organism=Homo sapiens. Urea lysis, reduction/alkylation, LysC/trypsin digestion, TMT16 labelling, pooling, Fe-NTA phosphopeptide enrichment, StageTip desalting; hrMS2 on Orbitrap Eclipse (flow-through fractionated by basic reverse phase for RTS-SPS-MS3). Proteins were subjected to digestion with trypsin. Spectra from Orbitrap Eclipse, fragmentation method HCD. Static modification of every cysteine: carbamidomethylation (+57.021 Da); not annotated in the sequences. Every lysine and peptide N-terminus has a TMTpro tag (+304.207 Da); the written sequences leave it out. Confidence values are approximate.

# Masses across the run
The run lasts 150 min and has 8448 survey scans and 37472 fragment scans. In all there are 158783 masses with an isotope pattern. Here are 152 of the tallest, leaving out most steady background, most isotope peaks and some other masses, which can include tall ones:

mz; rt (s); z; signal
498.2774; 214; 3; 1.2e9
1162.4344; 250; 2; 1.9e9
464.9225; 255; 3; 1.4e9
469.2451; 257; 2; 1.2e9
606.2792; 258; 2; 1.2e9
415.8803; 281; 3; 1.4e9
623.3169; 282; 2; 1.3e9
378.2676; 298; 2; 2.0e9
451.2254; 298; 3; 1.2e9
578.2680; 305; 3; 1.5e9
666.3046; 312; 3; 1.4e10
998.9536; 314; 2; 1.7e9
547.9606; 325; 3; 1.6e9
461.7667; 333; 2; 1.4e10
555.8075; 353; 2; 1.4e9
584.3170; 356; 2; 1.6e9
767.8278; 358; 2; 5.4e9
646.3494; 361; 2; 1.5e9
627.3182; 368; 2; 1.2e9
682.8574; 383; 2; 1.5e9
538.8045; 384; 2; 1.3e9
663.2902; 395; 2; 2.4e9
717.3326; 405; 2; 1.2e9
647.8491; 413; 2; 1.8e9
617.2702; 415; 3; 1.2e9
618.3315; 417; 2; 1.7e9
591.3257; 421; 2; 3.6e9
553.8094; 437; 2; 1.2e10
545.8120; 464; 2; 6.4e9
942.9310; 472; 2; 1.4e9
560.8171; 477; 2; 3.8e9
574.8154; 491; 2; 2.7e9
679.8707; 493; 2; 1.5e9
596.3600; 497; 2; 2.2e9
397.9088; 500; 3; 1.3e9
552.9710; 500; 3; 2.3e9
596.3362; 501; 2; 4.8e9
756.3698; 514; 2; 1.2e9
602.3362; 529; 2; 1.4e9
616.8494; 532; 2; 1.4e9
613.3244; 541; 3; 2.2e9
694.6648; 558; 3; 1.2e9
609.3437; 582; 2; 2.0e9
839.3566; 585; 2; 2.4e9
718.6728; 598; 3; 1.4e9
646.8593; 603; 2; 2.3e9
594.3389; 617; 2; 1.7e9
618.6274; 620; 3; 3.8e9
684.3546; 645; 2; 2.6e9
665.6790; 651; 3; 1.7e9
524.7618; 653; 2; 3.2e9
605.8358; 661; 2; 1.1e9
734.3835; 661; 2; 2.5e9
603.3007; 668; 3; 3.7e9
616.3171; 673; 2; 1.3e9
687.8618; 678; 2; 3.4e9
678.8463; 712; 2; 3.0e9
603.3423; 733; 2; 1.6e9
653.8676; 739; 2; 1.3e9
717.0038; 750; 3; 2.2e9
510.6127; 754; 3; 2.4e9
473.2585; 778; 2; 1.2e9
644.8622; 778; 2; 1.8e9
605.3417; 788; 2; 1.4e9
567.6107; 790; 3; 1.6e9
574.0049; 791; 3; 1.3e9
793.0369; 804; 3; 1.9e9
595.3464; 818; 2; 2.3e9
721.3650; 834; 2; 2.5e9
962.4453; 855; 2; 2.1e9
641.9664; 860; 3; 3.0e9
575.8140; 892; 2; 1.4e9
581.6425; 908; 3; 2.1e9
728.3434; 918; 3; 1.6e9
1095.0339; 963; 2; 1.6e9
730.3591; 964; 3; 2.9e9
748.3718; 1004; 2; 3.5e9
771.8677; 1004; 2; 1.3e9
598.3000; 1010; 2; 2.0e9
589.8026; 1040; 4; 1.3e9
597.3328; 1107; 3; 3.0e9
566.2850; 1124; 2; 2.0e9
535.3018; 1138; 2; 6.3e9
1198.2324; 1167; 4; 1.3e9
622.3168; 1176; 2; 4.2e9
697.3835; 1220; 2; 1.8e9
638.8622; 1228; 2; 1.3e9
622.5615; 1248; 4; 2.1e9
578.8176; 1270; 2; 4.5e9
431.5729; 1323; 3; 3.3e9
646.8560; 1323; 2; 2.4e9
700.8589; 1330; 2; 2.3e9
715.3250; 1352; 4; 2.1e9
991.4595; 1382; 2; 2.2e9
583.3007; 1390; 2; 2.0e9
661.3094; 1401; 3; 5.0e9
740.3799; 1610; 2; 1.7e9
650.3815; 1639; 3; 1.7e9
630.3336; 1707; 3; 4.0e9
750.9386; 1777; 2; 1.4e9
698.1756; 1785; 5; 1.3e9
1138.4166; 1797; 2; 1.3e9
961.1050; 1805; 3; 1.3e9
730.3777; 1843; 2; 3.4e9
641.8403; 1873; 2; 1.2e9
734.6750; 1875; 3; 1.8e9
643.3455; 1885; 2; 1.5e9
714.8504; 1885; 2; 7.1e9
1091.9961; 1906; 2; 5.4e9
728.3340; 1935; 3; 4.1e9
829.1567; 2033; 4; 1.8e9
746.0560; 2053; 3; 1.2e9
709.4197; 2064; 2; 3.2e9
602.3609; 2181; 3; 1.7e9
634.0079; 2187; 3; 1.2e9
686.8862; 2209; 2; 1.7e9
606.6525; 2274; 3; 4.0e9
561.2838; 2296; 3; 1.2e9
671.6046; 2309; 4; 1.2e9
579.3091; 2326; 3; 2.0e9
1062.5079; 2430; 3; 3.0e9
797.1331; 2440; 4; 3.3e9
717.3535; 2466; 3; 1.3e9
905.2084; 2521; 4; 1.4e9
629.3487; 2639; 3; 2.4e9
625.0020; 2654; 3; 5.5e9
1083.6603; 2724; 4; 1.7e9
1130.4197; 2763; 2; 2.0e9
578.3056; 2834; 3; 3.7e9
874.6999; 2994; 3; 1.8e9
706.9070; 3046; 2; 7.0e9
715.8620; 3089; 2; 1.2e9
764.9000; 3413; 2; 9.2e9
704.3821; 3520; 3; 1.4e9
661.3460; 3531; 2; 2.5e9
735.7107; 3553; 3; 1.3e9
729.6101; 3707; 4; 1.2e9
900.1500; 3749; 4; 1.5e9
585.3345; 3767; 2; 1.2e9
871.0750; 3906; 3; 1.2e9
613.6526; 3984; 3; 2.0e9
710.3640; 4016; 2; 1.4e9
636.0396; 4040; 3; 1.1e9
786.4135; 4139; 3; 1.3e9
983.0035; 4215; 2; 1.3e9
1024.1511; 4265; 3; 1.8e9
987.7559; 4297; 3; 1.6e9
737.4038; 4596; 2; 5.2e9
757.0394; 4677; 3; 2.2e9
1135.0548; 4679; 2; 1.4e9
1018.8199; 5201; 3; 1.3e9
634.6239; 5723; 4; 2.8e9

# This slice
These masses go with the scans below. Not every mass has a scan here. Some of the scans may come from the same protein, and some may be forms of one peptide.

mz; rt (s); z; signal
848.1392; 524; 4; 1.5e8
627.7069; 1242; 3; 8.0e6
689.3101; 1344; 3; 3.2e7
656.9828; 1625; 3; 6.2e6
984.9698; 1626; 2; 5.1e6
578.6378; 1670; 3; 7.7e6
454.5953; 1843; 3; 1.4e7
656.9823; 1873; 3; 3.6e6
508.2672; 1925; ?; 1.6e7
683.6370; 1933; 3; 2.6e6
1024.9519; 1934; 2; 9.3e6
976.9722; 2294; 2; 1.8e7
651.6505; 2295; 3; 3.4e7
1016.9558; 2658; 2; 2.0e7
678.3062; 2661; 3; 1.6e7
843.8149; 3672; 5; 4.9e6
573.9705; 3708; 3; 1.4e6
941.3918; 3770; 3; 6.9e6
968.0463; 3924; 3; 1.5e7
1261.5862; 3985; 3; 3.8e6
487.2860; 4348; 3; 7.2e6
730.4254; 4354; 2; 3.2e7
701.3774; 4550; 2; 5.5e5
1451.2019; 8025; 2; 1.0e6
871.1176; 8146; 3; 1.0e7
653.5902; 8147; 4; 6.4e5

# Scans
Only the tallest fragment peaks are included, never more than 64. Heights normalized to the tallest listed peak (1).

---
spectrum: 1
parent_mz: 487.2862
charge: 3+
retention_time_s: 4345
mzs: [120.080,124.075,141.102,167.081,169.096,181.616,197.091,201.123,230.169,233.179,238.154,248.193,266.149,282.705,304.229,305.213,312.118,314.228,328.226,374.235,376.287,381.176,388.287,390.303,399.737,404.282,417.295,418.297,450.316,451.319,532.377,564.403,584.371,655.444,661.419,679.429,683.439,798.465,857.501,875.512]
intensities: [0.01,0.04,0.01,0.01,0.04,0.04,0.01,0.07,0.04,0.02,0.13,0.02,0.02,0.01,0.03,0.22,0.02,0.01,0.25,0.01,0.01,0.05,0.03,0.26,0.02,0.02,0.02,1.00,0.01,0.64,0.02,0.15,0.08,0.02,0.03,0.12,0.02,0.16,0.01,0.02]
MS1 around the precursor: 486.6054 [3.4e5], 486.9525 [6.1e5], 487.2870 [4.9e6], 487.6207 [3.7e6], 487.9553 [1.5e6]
Likeliest peptide: LPS[+79.9663]VDLK
Estimated confidence: 0.99
Assignments:
m/z 451.319: y(1)
m/z 564.403: y(2)
m/z 282.705: y(2)^2
m/z 679.429: y(3)
m/z 418.297: b(1)
m/z 661.419: y(3)-H2O
m/z 584.371: b(3)-H3PO4
m/z 683.439: b(4)-H3PO4
m/z 798.465: b(5)-H3PO4
m/z 390.303: a(1)
m/z 305.213: cleaved tag

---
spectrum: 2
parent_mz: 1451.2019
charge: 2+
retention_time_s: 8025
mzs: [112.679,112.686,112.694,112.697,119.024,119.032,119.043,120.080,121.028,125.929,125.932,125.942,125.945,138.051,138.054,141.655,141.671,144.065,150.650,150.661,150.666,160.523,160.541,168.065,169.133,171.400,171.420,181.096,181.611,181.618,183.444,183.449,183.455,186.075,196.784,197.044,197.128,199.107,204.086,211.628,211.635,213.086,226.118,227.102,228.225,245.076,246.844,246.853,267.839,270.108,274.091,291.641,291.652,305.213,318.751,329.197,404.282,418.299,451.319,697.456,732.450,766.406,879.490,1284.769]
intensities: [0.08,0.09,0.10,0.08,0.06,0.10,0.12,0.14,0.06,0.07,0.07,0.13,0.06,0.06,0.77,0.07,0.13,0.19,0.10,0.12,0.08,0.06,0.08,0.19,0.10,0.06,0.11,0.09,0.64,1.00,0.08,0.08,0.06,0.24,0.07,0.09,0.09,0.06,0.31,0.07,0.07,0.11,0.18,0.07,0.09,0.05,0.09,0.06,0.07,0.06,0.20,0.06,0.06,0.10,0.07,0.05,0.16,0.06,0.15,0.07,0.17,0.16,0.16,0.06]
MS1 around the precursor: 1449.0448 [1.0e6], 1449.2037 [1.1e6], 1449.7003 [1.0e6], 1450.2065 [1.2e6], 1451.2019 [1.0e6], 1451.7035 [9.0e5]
Likeliest peptide: none found

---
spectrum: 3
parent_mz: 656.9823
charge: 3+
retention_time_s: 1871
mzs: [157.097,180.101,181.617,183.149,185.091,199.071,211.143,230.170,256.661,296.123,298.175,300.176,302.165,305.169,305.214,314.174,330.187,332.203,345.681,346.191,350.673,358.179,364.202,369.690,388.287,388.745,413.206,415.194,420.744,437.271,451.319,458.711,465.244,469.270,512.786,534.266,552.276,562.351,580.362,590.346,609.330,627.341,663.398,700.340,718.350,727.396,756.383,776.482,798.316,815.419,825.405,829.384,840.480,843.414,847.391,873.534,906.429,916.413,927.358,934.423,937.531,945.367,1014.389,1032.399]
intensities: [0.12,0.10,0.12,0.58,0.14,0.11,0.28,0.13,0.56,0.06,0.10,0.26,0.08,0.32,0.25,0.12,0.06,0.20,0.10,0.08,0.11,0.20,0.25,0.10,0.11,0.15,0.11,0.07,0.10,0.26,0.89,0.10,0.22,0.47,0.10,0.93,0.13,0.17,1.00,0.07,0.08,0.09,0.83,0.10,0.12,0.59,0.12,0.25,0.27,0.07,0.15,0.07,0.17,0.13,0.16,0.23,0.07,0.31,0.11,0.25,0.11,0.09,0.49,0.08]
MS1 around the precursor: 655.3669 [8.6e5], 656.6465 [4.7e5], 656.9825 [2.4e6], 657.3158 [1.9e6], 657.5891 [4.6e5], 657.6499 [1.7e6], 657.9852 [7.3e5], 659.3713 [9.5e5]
Likeliest peptide: CS[+79.9663]PSESPLM[+15.9949]EK
Estimated confidence: 0.90
Alternative assignments: CSPS[+79.9663]ESPLM[+15.9949]EK (confidence 0.10)
The site of the modification is ambiguous.
Assignments, taking the likeliest candidate:
m/z 451.319: y(1)
m/z 580.362: y(2)
m/z 727.396: y(3)
m/z 364.202: y(3)^2
m/z 840.480: y(4)
m/z 420.744: y(4)^2
m/z 937.531: y(5)
m/z 469.270: y(5)^2
m/z 512.786: y(6)^2
m/z 465.244: b(1)
m/z 945.367: b(5)
m/z 1032.399: b(6)
m/z 562.351: y(2)-H2O
m/z 663.398: y(3)-CH4SO
m/z 332.203: y(3)-CH4SO^2
m/z 776.482: y(4)-CH4SO
m/z 388.745: y(4)-CH4SO^2
m/z 873.534: y(5)-CH4SO
m/z 437.271: y(5)-CH4SO^2
m/z 534.266: b(2)-H3PO4
m/z 718.350: b(4)-H3PO4
m/z 798.316: b(4)-H2O
m/z 847.391: b(5)-H3PO4
m/z 927.358: b(5)-H2O
m/z 934.423: b(6)-H3PO4
m/z 1014.389: b(6)-H2O
m/z 157.097: internal PS-CO
m/z 183.149: internal PL-CO
m/z 185.091: internal PS
m/z 211.143: internal PL
m/z 298.175: internal SPL
m/z 358.179: internal PLM[+15.9949]
m/z 305.214: cleaved tag

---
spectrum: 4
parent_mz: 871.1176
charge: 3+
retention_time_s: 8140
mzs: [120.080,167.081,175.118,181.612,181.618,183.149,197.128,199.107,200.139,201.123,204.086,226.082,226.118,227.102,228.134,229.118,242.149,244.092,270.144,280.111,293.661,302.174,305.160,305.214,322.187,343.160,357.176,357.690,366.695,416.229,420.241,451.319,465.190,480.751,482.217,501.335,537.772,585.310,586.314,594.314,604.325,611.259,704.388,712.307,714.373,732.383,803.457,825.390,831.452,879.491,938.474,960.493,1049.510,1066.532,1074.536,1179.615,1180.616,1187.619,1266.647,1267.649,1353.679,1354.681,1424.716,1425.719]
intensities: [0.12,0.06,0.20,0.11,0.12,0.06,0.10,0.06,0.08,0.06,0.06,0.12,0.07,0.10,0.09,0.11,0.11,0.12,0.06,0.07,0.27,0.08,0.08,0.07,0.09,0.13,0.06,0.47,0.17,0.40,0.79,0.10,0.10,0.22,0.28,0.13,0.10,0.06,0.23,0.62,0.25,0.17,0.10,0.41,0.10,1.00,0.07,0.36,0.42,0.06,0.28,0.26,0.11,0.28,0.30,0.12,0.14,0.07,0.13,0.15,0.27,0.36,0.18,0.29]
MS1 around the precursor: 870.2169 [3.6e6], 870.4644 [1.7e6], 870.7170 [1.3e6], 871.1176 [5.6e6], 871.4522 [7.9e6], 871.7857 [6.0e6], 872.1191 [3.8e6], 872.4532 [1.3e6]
Likeliest peptide: DPSQVENLASSLQLITECFR
Estimated confidence: 0.99
Assignments:
m/z 175.118: y(1)
m/z 322.187: y(2)
m/z 482.217: y(3)
m/z 611.259: y(4)
m/z 712.307: y(5)
m/z 825.390: y(6)
m/z 938.474: y(7)
m/z 1066.532: y(8)
m/z 1179.615: y(9)
m/z 1266.647: y(10)
m/z 1353.679: y(11)
m/z 1424.716: y(12)
m/z 420.241: b(1)
m/z 604.325: b(3)
m/z 732.383: b(4)
m/z 831.452: b(5)
m/z 960.493: b(6)
m/z 1074.536: b(7)
m/z 1187.619: b(8)
m/z 305.160: y(2)-NH3
m/z 465.190: y(3)-NH3
m/z 1049.510: y(8)-NH3
m/z 586.314: b(3)-H2O
m/z 714.373: b(4)-H2O
m/z 704.388: a(4)
m/z 803.457: a(5)
m/z 200.139: internal QV-CO
m/z 201.123: internal SL
m/z 226.082: internal EN-H2O
m/z 228.134: internal QV
m/z 229.118: internal VE
m/z 242.149: internal LQ
m/z 244.092: internal EN
m/z 343.160: internal VEN
m/z 357.176: internal QVE
m/z 120.080: immonium F
m/z 305.214: cleaved tag
m/z 1180.616: y(9) 13C
m/z 1267.649: y(10) 13C
m/z 1354.681: y(11) 13C
m/z 1425.719: y(12) 13C

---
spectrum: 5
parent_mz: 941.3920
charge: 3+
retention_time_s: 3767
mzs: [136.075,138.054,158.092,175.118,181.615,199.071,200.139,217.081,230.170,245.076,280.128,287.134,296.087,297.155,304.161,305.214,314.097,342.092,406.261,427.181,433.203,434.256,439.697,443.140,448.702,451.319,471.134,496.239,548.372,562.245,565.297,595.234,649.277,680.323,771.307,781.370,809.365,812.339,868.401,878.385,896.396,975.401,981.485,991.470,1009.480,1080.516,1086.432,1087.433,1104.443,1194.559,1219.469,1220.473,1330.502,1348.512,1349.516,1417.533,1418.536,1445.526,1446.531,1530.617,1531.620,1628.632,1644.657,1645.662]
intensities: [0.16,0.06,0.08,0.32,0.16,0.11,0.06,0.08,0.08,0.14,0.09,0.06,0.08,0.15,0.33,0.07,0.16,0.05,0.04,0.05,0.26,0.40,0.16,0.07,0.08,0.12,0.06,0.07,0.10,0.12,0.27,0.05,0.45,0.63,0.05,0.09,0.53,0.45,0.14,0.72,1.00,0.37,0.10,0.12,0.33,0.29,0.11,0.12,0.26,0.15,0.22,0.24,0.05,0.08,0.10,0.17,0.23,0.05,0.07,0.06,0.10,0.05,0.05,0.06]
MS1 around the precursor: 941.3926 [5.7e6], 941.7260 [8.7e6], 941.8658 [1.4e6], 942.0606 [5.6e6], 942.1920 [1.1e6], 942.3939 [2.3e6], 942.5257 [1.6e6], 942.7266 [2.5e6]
Likeliest peptide: EMDESLANLS[+79.9663]EDEYYSEEER
Estimated confidence: 0.99
Assignments:
m/z 175.118: y(1)
m/z 304.161: y(2)
m/z 433.203: y(3)
m/z 562.245: y(4)
m/z 649.277: y(5)
m/z 812.339: y(6)
m/z 975.401: y(7)
m/z 1104.443: y(8)
m/z 1219.469: y(9)
m/z 1348.512: y(10)
m/z 434.256: b(1)
m/z 565.297: b(2)
m/z 680.323: b(3)
m/z 809.365: b(4)
m/z 896.396: b(5)
m/z 1009.480: b(6)
m/z 1080.516: b(7)
m/z 1194.559: b(8)
m/z 158.092: y(1)-NH3
m/z 287.134: y(2)-NH3
m/z 1086.432: y(8)-H2O
m/z 1330.502: y(10)-H2O
m/z 1417.533: y(11)-H3PO4
m/z 1530.617: y(12)-H3PO4
m/z 1644.657: y(13)-H3PO4
m/z 878.385: b(5)-H2O
m/z 991.470: b(6)-H2O
m/z 406.261: a(1)
m/z 781.370: a(4)
m/z 868.401: a(5)
m/z 981.485: a(6)
m/z 199.071: internal ES-H2O
m/z 217.081: internal ES
m/z 245.076: internal DE
m/z 136.075: immonium Y
m/z 305.214: cleaved tag
m/z 1087.433: y(8)-H2O 13C
m/z 1220.473: y(9) 13C
m/z 1349.516: y(10) 13C
m/z 1418.536: y(11)-H3PO4 13C
m/z 1531.620: y(12)-H3PO4 13C
m/z 1645.662: y(13)-H3PO4 13C

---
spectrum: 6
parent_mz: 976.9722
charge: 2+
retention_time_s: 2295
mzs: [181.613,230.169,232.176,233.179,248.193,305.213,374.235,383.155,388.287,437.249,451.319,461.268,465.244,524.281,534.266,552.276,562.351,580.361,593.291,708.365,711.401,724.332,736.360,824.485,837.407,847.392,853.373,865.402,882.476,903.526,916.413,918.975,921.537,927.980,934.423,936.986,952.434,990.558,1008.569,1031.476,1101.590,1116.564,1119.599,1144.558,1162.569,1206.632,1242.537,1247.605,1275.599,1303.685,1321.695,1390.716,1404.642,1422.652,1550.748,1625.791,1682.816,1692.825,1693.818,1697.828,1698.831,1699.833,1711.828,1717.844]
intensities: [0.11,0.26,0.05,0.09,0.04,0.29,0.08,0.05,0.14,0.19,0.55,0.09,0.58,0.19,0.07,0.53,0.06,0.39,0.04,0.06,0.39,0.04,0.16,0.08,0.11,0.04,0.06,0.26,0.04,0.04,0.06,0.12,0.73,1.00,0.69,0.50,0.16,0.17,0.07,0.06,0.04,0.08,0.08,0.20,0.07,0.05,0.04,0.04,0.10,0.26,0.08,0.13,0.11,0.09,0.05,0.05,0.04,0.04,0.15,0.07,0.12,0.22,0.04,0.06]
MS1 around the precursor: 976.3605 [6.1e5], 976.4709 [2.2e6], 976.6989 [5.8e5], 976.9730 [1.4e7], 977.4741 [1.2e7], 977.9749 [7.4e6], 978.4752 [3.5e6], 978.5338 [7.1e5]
Relative to scan 3, this peptide measures about 16.00 Da lighter. Shared peaks include scan 3's b(1), y(1) and y(2). Moved by the same mass, divided by the ion's charge: that scan's y(3) to 711.401, y(4) to 824.485, y(5) to 921.537, y(5)^2 to 461.268.
Likeliest peptide: CSPSES[+79.9663]PLMEK
Estimated confidence: 0.99
Assignments:
m/z 451.319: y(1)
m/z 580.361: y(2)
m/z 711.401: y(3)
m/z 824.485: y(4)
m/z 921.537: y(5)
m/z 461.268: y(5)^2
m/z 465.244: b(1)
m/z 552.276: b(2)
m/z 736.360: b(4)
m/z 865.402: b(5)
m/z 1242.537: b(8)
m/z 562.351: y(2)-H2O
m/z 903.526: y(5)-H2O
m/z 990.558: y(6)-H3PO4
m/z 1119.599: y(7)-H3PO4
m/z 1206.632: y(8)-H3PO4
m/z 1303.685: y(9)-H3PO4
m/z 1390.716: y(10)-H3PO4
m/z 534.266: b(2)-H2O
m/z 847.392: b(5)-H2O
m/z 934.423: b(6)-H3PO4
m/z 1031.476: b(7)-H3PO4
m/z 1144.558: b(8)-H3PO4
m/z 1275.599: b(9)-H3PO4
m/z 1404.642: b(10)-H3PO4
m/z 437.249: a(1)
m/z 524.281: a(2)
m/z 708.365: a(4)
m/z 837.407: a(5)
m/z 927.980: precursor-H3PO4^2
m/z 305.213: cleaved tag

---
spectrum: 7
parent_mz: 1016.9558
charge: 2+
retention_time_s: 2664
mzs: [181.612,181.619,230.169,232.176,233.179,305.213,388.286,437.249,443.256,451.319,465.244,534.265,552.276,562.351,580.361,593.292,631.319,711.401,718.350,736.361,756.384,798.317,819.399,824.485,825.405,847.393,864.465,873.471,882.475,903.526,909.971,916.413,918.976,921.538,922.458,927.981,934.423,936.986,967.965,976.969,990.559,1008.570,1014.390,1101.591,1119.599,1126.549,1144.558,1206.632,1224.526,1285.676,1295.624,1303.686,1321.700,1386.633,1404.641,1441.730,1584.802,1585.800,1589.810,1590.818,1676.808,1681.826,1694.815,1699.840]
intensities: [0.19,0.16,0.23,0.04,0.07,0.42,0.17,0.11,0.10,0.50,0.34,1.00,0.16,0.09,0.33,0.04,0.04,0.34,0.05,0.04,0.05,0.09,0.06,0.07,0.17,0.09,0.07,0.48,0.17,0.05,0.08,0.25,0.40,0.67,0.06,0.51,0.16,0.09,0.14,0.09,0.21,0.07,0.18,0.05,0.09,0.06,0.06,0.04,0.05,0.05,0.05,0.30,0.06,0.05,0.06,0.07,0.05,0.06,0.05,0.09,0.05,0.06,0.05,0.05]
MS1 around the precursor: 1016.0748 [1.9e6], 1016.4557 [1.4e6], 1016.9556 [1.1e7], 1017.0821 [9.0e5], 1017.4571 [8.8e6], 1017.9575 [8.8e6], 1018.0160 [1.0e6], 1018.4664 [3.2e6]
Relative to scan 6, this peptide measures about 79.97 Da heavier. Shared peaks include that scan's b(1), y(1), y(2), y(3), y(4) and y(5).
Likeliest peptide: CS[+79.9663]PSES[+79.9663]PLMEK
Estimated confidence: 0.99
Assignments:
m/z 451.319: y(1)
m/z 580.361: y(2)
m/z 711.401: y(3)
m/z 824.485: y(4)
m/z 921.538: y(5)
m/z 465.244: b(1)
m/z 562.351: y(2)-H2O
m/z 903.526: y(5)-H2O
m/z 990.559: y(6)-H3PO4
m/z 1119.599: y(7)-H3PO4
m/z 1206.632: y(8)-H3PO4
m/z 1303.686: y(9)-H3PO4
m/z 534.265: b(2)-H3PO4
m/z 631.319: b(3)-H3PO4
m/z 718.350: b(4)-H3PO4
m/z 798.317: b(4)-H2O
m/z 847.393: b(5)-H3PO4
m/z 1014.390: b(6)-H3PO4
m/z 1224.526: b(8)-H3PO4
m/z 437.249: a(1)
m/z 967.965: precursor-H3PO4^2
m/z 305.213: cleaved tag

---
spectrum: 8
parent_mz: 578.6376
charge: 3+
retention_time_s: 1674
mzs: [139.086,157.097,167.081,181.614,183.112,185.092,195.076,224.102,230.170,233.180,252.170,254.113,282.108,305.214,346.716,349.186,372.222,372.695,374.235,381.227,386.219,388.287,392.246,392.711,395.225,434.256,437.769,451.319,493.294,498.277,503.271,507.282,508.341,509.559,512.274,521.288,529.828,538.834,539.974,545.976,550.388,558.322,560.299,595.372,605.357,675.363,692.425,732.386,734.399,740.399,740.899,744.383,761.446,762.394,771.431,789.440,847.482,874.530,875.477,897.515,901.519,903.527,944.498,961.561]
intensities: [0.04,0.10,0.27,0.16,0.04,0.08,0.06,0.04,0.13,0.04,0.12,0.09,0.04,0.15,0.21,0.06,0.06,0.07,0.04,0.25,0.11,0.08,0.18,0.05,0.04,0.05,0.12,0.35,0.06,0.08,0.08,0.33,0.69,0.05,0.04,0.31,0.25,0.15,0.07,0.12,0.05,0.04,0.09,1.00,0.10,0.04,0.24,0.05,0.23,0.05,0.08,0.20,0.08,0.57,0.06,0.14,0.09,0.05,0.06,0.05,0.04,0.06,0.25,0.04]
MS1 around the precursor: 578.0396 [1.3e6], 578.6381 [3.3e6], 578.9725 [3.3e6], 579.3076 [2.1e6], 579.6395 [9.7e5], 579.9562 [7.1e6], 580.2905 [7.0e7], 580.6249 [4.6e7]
Likeliest peptide: SEGPSLS[+79.9663]PSGK
Estimated confidence: 0.99
Assignments:
m/z 451.319: y(1)
m/z 508.341: y(2)
m/z 595.372: y(3)
m/z 692.425: y(4)
m/z 346.716: y(4)^2
m/z 392.246: b(1)
m/z 521.288: b(2)
m/z 675.363: b(4)
m/z 762.394: b(5)
m/z 875.477: b(6)
m/z 761.446: y(5)-H3PO4
m/z 381.227: y(5)-H3PO4^2
m/z 874.530: y(6)-H3PO4
m/z 437.769: y(6)-H3PO4^2
m/z 961.561: y(7)-H3PO4
m/z 558.322: y(9)-H3PO4^2
m/z 560.299: b(3)-H2O
m/z 744.383: b(5)-H2O
m/z 944.498: b(7)-H3PO4
m/z 493.294: a(2)
m/z 734.399: a(5)
m/z 847.482: a(6)
m/z 545.976: precursor-H3PO4^3
m/z 157.097: internal PS-CO
m/z 167.081: internal PS-H2O
m/z 185.092: internal PS
m/z 305.214: cleaved tag

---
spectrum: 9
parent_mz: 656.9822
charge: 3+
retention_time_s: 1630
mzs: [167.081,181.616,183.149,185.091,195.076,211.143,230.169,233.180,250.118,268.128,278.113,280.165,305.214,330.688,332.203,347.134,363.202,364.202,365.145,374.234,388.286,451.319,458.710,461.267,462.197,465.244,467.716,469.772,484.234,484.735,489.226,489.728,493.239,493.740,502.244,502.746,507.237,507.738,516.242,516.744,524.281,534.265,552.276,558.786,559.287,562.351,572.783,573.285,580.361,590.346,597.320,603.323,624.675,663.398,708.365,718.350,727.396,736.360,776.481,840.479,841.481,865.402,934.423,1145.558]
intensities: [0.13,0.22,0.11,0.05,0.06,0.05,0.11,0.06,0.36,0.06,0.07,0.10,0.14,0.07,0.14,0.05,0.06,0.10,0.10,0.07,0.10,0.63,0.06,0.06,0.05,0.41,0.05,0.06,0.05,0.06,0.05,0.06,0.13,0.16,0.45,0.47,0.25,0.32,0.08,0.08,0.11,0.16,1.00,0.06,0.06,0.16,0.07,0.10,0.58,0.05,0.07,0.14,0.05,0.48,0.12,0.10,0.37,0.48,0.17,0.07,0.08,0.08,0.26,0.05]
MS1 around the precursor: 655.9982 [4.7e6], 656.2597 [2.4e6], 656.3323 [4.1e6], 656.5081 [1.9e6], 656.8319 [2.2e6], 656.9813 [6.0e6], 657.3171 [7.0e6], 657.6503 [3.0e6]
The same precursor as scan 3, but 4 min earlier. A modification may sit on another residue here, which would move the fragments between the two sites. Shared peaks include scan 3's b(1), y(1), y(2), y(3), y(3)^2 and y(4).
Likeliest peptide: CSPSES[+79.9663]PLM[+15.9949]EK
Estimated confidence: 0.99
Assignments:
m/z 451.319: y(1)
m/z 580.361: y(2)
m/z 727.396: y(3)
m/z 364.202: y(3)^2
m/z 840.479: y(4)
m/z 465.244: b(1)
m/z 552.276: b(2)
m/z 736.360: b(4)
m/z 865.402: b(5)
m/z 562.351: y(2)-H2O
m/z 663.398: y(3)-CH4SO
m/z 332.203: y(3)-CH4SO^2
m/z 776.481: y(4)-CH4SO
m/z 534.265: b(2)-H2O
m/z 718.350: b(4)-H2O
m/z 934.423: b(6)-H3PO4
m/z 524.281: a(2)
m/z 708.365: a(4)
m/z 167.081: internal SP-H2O
m/z 183.149: internal PL-CO
m/z 185.091: internal SP
m/z 211.143: internal PL
m/z 305.214: cleaved tag
m/z 841.481: y(4) 13C

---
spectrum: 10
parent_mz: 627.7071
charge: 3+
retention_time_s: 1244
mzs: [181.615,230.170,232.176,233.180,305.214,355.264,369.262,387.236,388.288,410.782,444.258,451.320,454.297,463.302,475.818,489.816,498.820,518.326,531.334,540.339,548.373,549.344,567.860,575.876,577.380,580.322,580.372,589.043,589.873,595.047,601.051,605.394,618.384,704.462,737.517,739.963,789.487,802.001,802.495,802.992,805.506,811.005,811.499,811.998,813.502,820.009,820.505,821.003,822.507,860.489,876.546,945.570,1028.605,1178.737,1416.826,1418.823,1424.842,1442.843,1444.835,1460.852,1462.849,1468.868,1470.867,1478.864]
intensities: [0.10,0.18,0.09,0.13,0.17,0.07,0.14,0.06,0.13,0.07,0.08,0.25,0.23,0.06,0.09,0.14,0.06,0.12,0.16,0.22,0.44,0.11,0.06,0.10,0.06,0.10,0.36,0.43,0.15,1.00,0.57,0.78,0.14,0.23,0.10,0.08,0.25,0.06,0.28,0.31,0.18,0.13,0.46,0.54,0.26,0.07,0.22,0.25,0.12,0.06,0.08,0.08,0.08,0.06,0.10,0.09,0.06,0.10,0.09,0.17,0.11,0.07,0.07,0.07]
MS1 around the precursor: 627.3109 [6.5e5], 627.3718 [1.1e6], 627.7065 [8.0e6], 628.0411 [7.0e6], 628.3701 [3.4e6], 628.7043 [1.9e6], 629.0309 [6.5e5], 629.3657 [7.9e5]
Likeliest peptide: KTS[+79.9663]ATVGPK
Estimated confidence: 0.60
Alternative assignments: KT[+79.9663]SATVGPK (confidence 0.40)
The site of the modification is ambiguous.
Assignments, taking the likeliest candidate:
m/z 451.320: y(1)
m/z 548.373: y(2)
m/z 605.394: y(3)
m/z 704.462: y(4)
m/z 805.506: y(5)
m/z 876.546: y(6)
m/z 737.517: b(1)
m/z 369.262: b(1)^2
m/z 945.570: y(7)-H3PO4
m/z 410.782: b(2)-H2O^2
m/z 454.297: b(3)-H3PO4^2
m/z 489.816: b(4)-H3PO4^2
m/z 540.339: b(5)-H3PO4^2
m/z 580.322: b(5)-H2O^2
m/z 1178.737: b(6)-H3PO4
m/z 589.873: b(6)-H3PO4^2
m/z 618.384: b(7)-H3PO4^2
m/z 595.047: precursor-H3PO4^3
m/z 305.214: cleaved tag

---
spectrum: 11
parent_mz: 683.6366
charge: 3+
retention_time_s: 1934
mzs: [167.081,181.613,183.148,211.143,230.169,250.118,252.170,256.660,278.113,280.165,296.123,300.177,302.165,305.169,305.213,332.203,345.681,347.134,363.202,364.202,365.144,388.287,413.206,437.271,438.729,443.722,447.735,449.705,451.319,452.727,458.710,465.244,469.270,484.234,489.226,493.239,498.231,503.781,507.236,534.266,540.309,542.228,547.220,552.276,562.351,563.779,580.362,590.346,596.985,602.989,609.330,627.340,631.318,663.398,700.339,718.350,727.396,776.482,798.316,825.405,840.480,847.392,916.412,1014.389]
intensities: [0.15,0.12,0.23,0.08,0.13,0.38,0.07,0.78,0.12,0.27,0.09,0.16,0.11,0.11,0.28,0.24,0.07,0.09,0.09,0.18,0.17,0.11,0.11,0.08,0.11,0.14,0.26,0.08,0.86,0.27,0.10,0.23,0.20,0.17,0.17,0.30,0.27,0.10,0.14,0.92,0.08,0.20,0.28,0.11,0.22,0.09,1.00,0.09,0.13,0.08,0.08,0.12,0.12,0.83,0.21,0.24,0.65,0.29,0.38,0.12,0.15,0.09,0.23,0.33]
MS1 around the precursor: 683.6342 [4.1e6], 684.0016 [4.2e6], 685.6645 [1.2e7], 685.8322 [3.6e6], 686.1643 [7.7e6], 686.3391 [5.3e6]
Against scan 3, the neutral mass is about 79.96 Da heavier. The peaks in common include scan 3's b(1), y(1), y(2), y(3), y(3)^2, y(4) and y(5)^2.
Likeliest peptide: CS[+79.9663]PSES[+79.9663]PLM[+15.9949]EK
Estimated confidence: 0.85
Alternative assignments: CSPS[+79.9663]ES[+79.9663]PLM[+15.9949]EK (confidence 0.15)
The site of the modification is ambiguous.
Assignments, taking the likeliest candidate:
m/z 451.319: y(1)
m/z 580.362: y(2)
m/z 727.396: y(3)
m/z 364.202: y(3)^2
m/z 840.480: y(4)
m/z 469.270: y(5)^2
m/z 465.244: b(1)
m/z 562.351: y(2)-H2O
m/z 663.398: y(3)-CH4SO
m/z 332.203: y(3)-CH4SO^2
m/z 776.482: y(4)-CH4SO
m/z 437.271: y(5)-CH4SO^2
m/z 503.781: y(6)-H3PO4^2
m/z 534.266: b(2)-H3PO4
m/z 631.318: b(3)-H3PO4
m/z 718.350: b(4)-H3PO4
m/z 798.316: b(4)-H2O
m/z 847.392: b(5)-H3PO4
m/z 1014.389: b(6)-H3PO4
m/z 183.148: internal PL-CO
m/z 211.143: internal PL
m/z 305.213: cleaved tag

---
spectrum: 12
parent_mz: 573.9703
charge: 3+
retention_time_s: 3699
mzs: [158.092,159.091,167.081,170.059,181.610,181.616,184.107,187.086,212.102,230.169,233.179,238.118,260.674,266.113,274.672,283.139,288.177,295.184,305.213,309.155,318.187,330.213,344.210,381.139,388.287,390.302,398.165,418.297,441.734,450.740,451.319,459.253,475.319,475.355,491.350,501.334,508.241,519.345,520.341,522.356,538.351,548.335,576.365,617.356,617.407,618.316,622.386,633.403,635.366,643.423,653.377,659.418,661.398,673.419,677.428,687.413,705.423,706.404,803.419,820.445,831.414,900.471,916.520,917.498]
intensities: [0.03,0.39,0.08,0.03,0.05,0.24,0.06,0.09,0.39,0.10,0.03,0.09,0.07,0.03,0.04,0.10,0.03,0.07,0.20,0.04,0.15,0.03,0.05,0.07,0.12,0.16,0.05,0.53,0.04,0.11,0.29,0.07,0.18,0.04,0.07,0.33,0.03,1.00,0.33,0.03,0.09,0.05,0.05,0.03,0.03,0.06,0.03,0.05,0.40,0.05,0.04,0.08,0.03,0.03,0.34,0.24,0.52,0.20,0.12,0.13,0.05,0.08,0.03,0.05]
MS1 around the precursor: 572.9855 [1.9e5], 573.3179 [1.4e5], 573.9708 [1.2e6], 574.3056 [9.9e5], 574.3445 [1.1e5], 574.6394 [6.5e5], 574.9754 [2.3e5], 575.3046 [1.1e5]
Likeliest peptide: LTWPNADS[+79.9663]K
Estimated confidence: 0.99
Assignments:
m/z 451.319: y(1)
m/z 618.316: y(2)
m/z 508.241: y(6)^2
m/z 418.297: b(1)
m/z 519.345: b(2)
m/z 705.423: b(3)
m/z 916.520: b(5)
m/z 520.341: y(2)-H3PO4
m/z 260.674: y(2)-H3PO4^2
m/z 635.366: y(3)-H3PO4
m/z 318.187: y(3)-H3PO4^2
m/z 706.404: y(4)-H3PO4
m/z 820.445: y(5)-H3PO4
m/z 917.498: y(6)-H3PO4
m/z 459.253: y(6)-H3PO4^2
m/z 501.334: b(2)-H2O
m/z 687.413: b(3)-H2O
m/z 390.302: a(1)
m/z 491.350: a(2)
m/z 677.428: a(3)
m/z 184.107: internal PN-CO
m/z 212.102: internal PN
m/z 283.139: internal PNA
m/z 398.165: internal PNAD
m/z 159.091: immonium W
m/z 305.213: cleaved tag

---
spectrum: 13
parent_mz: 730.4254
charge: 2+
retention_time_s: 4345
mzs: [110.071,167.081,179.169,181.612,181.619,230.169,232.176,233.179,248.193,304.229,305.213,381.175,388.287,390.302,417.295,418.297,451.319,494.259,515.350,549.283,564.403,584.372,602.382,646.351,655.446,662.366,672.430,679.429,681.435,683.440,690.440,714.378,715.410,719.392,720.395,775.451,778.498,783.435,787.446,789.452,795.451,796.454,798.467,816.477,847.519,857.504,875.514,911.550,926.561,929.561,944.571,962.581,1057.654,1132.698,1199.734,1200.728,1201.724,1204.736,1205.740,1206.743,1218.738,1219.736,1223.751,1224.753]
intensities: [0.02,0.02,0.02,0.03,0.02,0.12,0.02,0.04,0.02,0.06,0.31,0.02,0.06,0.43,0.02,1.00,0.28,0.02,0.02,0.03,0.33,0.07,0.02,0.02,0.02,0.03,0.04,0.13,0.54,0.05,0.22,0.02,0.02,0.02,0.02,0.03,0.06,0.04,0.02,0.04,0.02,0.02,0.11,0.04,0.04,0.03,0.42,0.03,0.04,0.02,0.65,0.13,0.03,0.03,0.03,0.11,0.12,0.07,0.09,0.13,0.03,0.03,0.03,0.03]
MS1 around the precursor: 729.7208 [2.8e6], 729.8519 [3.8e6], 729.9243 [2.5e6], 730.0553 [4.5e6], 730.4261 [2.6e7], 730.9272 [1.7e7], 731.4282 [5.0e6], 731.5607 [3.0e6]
The same neutral mass as scan 1, in a different charge state and at about the same time. The peaks in common include scan 1's b(1), y(1), y(2) and y(3).
Likeliest peptide: LPS[+79.9663]VDLK
Estimated confidence: 0.99
Assignments:
m/z 451.319: y(1)
m/z 564.403: y(2)
m/z 679.429: y(3)
m/z 778.498: y(4)
m/z 418.297: b(1)
m/z 515.350: b(2)
m/z 847.519: y(5)-H3PO4
m/z 944.571: y(6)-H3PO4
m/z 584.372: b(3)-H3PO4
m/z 683.440: b(4)-H3PO4
m/z 798.467: b(5)-H3PO4
m/z 911.550: b(6)-H3PO4
m/z 390.302: a(1)
m/z 681.435: precursor-H3PO4^2
m/z 305.213: cleaved tag

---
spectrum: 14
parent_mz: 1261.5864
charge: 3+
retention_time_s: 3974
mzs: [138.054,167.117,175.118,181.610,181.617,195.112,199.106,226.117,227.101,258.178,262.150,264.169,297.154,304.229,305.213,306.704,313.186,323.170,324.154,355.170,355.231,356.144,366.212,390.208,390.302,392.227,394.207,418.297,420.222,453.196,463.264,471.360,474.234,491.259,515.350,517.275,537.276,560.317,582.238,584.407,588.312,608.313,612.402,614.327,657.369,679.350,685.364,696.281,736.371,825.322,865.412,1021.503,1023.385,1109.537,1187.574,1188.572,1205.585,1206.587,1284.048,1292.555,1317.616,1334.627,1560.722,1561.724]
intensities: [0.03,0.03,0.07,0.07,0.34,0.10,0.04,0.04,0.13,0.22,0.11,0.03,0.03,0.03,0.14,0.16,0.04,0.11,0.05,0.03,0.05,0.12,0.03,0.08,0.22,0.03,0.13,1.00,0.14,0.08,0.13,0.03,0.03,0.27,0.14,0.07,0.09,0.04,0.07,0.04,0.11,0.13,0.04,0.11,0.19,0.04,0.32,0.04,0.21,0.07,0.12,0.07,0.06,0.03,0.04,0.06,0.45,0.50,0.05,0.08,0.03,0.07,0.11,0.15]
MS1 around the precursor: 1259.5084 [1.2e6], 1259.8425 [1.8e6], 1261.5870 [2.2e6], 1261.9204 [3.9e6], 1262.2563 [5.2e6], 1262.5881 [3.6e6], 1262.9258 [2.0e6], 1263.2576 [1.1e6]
Likeliest peptide: LPPPPPQAPPEEENES[+79.9663]EPEEPSGVEGAAFQSR
Estimated confidence: 0.90
Assignments:
m/z 175.118: y(1)
m/z 262.150: y(2)
m/z 390.208: y(3)
m/z 537.276: y(4)
m/z 608.313: y(5)
m/z 679.350: y(6)
m/z 736.371: y(7)
m/z 865.412: y(8)
m/z 1021.503: y(10)
m/z 1205.585: y(12)
m/z 1334.627: y(13)
m/z 1560.722: y(15)
m/z 418.297: b(1)
m/z 515.350: b(2)
m/z 612.402: b(3)
m/z 474.234: y(9)-NH3^2
m/z 1187.574: y(12)-H2O
m/z 390.302: a(1)
m/z 584.407: a(3)
m/z 167.117: internal PP-CO
m/z 195.112: internal PP
m/z 199.106: internal PE-CO
m/z 226.117: internal PQ
m/z 227.101: internal PE
m/z 297.154: internal PQA
m/z 323.170: internal PPQ
m/z 324.154: internal PPE
m/z 356.144: internal PEE
m/z 394.207: internal PPQA
m/z 420.222: internal PPPQ
m/z 453.196: internal PPEE
m/z 491.259: internal PPPQA
m/z 517.275: internal PPPPQ
m/z 582.238: internal PPEEE
m/z 588.312: internal PPPPQA
m/z 614.327: internal PPPPPQ
m/z 696.281: internal PPEEEN
m/z 305.213: cleaved tag
m/z 1206.587: y(12) 13C
m/z 1561.724: y(15) 13C

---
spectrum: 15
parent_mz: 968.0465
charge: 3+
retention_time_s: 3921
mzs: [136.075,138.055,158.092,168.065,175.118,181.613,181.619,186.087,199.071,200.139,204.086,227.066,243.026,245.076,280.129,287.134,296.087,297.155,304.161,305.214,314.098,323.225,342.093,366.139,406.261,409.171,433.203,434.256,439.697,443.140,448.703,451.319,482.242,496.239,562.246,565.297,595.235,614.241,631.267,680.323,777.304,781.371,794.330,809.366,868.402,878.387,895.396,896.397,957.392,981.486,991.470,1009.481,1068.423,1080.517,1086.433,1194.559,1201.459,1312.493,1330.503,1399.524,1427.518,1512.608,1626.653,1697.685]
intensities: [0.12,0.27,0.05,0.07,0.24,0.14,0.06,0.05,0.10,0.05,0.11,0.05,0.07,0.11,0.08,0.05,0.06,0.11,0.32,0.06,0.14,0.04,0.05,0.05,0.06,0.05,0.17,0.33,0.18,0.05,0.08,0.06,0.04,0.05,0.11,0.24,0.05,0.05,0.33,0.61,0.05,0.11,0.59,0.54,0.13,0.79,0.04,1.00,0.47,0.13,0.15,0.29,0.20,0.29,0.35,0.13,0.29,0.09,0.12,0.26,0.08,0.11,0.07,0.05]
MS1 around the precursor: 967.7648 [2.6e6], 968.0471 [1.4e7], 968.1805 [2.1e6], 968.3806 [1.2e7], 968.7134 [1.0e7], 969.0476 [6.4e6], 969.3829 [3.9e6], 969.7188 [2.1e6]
Compared with scan 5, this peptide measures about 79.96 Da heavier. Shared peaks include scan 5's b(5), b(6), b(7), b(8), y(1), y(2), y(3) and y(4).
Likeliest peptide: EMDESLANLS[+79.9663]EDEYYS[+79.9663]EEER
Estimated confidence: 0.99
Assignments:
m/z 175.118: y(1)
m/z 304.161: y(2)
m/z 433.203: y(3)
m/z 562.246: y(4)
m/z 434.256: b(1)
m/z 565.297: b(2)
m/z 680.323: b(3)
m/z 809.366: b(4)
m/z 896.397: b(5)
m/z 1009.481: b(6)
m/z 1080.517: b(7)
m/z 1194.559: b(8)
m/z 158.092: y(1)-NH3
m/z 287.134: y(2)-NH3
m/z 631.267: y(5)-H3PO4
m/z 794.330: y(6)-H3PO4
m/z 957.392: y(7)-H3PO4
m/z 1086.433: y(8)-H3PO4
m/z 1201.459: y(9)-H3PO4
m/z 1330.503: y(10)-H3PO4
m/z 878.387: b(5)-H2O
m/z 991.470: b(6)-H2O
m/z 406.261: a(1)
m/z 781.371: a(4)
m/z 868.402: a(5)
m/z 981.486: a(6)
m/z 186.087: internal AN
m/z 227.066: internal DE-H2O
m/z 245.076: internal DE
m/z 136.075: immonium Y
m/z 305.214: cleaved tag

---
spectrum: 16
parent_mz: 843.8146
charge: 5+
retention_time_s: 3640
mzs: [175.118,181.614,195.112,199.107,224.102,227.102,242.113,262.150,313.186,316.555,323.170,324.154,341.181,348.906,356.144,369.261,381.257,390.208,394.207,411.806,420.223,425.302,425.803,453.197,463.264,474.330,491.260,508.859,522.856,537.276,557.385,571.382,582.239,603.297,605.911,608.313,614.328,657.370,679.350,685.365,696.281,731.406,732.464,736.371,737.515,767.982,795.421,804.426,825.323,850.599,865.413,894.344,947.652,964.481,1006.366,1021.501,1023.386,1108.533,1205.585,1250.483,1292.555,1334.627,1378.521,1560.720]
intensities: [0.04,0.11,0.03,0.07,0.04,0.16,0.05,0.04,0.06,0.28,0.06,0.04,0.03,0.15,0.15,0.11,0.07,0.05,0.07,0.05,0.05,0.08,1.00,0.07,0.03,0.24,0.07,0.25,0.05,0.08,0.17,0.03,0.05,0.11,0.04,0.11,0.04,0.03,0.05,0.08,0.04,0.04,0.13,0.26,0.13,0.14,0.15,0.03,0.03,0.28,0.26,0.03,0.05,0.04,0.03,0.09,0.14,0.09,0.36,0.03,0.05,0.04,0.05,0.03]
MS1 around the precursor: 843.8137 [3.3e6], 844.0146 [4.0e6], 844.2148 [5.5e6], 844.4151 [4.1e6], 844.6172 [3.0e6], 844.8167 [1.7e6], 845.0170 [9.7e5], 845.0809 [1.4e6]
Compared with scan 14, this peptide measures about 432.30 Da heavier. Recurring here: that scan's y(5), y(6), y(7), y(8), y(10), y(12), y(13) and y(15). Shifted by that mass: that scan's b(1) to 850.599 (b(2) here), b(2) to 947.652 (b(3) here).
Likeliest peptide: KLPPPPPQAPPEEENES[+79.9663]EPEEPSGVEGAAFQSR
Estimated confidence: 0.99
Assignments:
m/z 175.118: y(1)
m/z 262.150: y(2)
m/z 390.208: y(3)
m/z 537.276: y(4)
m/z 608.313: y(5)
m/z 679.350: y(6)
m/z 736.371: y(7)
m/z 865.413: y(8)
m/z 964.481: y(9)
m/z 1021.501: y(10)
m/z 1108.533: y(11)
m/z 1205.585: y(12)
m/z 603.297: y(12)^2
m/z 1334.627: y(13)
m/z 1560.720: y(15)
m/z 737.515: b(1)
m/z 369.261: b(1)^2
m/z 850.599: b(2)
m/z 425.803: b(2)^2
m/z 947.652: b(3)
m/z 474.330: b(3)^2
m/z 522.856: b(4)^2
m/z 571.382: b(5)^2
m/z 732.464: b(8)^2
m/z 767.982: b(9)^2
m/z 195.112: internal PP
m/z 199.107: internal PE-CO
m/z 224.102: internal PSG-H2O
m/z 227.102: internal PE
m/z 242.113: internal PSG
m/z 323.170: internal PPQ
m/z 324.154: internal PPE
m/z 341.181: internal PSGV
m/z 356.144: internal PEE
m/z 394.207: internal PPQA
m/z 420.223: internal PPPQ
m/z 453.197: internal PPEE
m/z 491.260: internal PPPQA
m/z 582.239: internal PPEEE
m/z 614.328: internal PPPPPQ
m/z 696.281: internal PPEEEN

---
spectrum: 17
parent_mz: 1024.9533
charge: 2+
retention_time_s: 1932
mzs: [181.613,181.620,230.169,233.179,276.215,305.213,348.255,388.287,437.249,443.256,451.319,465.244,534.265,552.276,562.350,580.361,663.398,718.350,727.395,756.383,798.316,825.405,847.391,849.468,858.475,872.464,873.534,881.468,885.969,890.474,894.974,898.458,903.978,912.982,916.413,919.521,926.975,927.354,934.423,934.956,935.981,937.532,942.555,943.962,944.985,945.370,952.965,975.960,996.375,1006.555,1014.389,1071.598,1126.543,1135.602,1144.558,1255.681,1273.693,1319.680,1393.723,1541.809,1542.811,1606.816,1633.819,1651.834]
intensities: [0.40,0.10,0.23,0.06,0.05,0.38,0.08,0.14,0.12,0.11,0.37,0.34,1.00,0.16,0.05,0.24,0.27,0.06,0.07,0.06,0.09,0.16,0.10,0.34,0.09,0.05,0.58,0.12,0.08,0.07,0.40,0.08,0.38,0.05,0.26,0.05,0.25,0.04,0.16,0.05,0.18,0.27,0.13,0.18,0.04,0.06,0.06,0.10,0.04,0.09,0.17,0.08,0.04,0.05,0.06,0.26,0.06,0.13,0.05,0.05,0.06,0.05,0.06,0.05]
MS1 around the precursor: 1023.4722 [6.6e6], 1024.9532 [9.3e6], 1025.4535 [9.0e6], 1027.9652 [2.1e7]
The same neutral mass as scan 11, at another charge and at about the same time. Shared peaks include scan 11's b(1), y(1), y(2) and y(3).
Likeliest peptide: CS[+79.9663]PSES[+79.9663]PLM[+15.9949]EK
Estimated confidence: 0.95
Assignments:
m/z 451.319: y(1)
m/z 580.361: y(2)
m/z 727.395: y(3)
m/z 937.532: y(5)
m/z 465.244: b(1)
m/z 945.370: b(5)
m/z 562.350: y(2)-H2O
m/z 663.398: y(3)-CH4SO
m/z 873.534: y(5)-CH4SO
m/z 919.521: y(5)-H2O
m/z 1006.555: y(6)-H3PO4
m/z 1135.602: y(7)-H3PO4
m/z 1319.680: y(9)-H3PO4
m/z 534.265: b(2)-H3PO4
m/z 718.350: b(4)-H3PO4
m/z 798.316: b(4)-H2O
m/z 847.391: b(5)-H3PO4
m/z 927.354: b(5)-H2O
m/z 1014.389: b(6)-H3PO4
m/z 437.249: a(1)
m/z 975.960: precursor-H3PO4^2
m/z 305.213: cleaved tag

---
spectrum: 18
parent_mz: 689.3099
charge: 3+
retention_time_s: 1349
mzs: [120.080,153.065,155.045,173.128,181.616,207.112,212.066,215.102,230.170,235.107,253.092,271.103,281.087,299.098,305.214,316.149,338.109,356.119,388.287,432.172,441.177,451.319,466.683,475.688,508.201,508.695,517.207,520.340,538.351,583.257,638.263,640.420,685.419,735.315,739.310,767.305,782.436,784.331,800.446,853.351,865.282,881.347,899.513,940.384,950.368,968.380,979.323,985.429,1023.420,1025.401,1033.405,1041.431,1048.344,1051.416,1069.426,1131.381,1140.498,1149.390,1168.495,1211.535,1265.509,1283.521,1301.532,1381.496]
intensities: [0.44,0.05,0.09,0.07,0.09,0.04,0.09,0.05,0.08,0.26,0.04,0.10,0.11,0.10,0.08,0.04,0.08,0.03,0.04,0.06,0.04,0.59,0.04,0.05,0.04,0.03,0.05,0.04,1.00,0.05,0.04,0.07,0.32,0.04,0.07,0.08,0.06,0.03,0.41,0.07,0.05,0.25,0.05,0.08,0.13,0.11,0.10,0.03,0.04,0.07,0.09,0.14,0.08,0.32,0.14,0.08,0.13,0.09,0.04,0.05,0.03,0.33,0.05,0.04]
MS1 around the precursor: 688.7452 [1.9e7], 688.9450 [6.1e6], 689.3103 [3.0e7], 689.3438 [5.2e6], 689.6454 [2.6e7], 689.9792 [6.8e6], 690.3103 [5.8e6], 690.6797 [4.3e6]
Likeliest peptide: none found

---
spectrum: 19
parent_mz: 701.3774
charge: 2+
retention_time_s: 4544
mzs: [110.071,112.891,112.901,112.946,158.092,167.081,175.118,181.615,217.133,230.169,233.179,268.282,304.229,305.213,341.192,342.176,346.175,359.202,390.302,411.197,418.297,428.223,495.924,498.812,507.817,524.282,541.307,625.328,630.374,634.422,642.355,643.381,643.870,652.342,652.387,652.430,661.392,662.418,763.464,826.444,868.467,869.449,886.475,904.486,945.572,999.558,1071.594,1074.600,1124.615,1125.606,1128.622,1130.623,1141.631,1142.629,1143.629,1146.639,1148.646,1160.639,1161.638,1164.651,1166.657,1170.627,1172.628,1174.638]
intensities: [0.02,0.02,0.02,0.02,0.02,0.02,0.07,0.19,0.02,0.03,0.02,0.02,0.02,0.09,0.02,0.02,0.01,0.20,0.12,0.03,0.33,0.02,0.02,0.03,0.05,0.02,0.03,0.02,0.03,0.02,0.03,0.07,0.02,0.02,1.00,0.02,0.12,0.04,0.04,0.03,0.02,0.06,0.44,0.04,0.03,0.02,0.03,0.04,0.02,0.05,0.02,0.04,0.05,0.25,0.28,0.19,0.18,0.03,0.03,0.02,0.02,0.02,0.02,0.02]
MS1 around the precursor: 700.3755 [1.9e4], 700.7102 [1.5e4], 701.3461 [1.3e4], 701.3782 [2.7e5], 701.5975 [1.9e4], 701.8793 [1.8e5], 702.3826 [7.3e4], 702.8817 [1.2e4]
Likeliest peptide: LPFTIS[+79.9663]PSR
Estimated confidence: 0.99
Assignments:
m/z 175.118: y(1)
m/z 359.202: y(3)
m/z 418.297: b(1)
m/z 662.418: b(3)
m/z 763.464: b(4)
m/z 158.092: y(1)-NH3
m/z 341.192: y(3)-H2O
m/z 342.176: y(3)-NH3
m/z 428.223: y(4)-H3PO4
m/z 541.307: y(5)-H3PO4
m/z 642.355: y(6)-H3PO4
m/z 886.475: y(8)-H3PO4
m/z 945.572: b(6)-H3PO4
m/z 390.302: a(1)
m/z 634.422: a(3)
m/z 652.387: precursor-H3PO4^2
m/z 346.175: internal PFT
m/z 305.213: cleaved tag

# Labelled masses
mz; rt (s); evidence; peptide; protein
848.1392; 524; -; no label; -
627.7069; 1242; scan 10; KTS[+79.9663]ATVGPK (site uncertain); H2AX
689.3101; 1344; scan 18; no label; -
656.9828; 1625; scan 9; CSPSES[+79.9663]PLM[+15.9949]EK; SLC20A1
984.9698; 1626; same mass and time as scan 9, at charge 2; CSPSES[+79.9663]PLM[+15.9949]EK; SLC20A1
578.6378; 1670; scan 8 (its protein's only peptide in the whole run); SEGPSLS[+79.9663]PSGK; C17orf100 (rests on one peptide)
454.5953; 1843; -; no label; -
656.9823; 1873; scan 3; CS[+79.9663]PSESPLM[+15.9949]EK (site uncertain); SLC20A1
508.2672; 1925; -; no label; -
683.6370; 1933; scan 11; CS[+79.9663]PSES[+79.9663]PLM[+15.9949]EK (site uncertain); SLC20A1
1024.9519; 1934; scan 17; CS[+79.9663]PSES[+79.9663]PLM[+15.9949]EK; SLC20A1
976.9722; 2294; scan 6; CSPSES[+79.9663]PLMEK; SLC20A1
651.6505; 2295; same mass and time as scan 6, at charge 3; CSPSES[+79.9663]PLMEK; SLC20A1
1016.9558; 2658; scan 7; CS[+79.9663]PSES[+79.9663]PLMEK; SLC20A1
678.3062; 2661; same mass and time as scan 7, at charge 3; CS[+79.9663]PSES[+79.9663]PLMEK; SLC20A1
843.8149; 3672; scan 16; KLPPPPPQAPPEEENES[+79.9663]EPEEPSGVEGAAFQSR; KDM1A
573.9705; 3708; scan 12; LTWPNADS[+79.9663]K; SLC20A1
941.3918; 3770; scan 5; EMDESLANLS[+79.9663]EDEYYSEEER; KDM1A
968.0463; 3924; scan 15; EMDESLANLS[+79.9663]EDEYYS[+79.9663]EEER; KDM1A
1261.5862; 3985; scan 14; LPPPPPQAPPEEENES[+79.9663]EPEEPSGVEGAAFQSR; KDM1A
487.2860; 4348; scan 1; LPS[+79.9663]VDLK; SLC20A1
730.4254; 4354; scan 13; LPS[+79.9663]VDLK; SLC20A1
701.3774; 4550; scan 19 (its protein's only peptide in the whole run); LPFTIS[+79.9663]PSR; ANKRD12 (rests on one peptide)
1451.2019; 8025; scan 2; no label; -
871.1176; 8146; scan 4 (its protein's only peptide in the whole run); DPSQVENLASSLQLITECFR; ATXN10 (rests on one peptide)
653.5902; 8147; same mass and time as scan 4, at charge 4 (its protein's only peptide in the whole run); DPSQVENLASSLQLITECFR; ATXN10 (rests on one peptide)

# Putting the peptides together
- Scans 1, 3, 6, 7, 9, 11, 12, 13 and 17: 3 peptides of Sodium-dependent phosphate transporter 1 (SLC20A1, Q8WUM9). These scans cover residues 264-274, 333-339 and 448-456 of its 679 residues.
- Scans 5, 14, 15 and 16: 3 peptides of Lysine-specific histone demethylase 1A (KDM1A, O60341). These scans cover residues 122-141 and 150-182 of its 852 residues.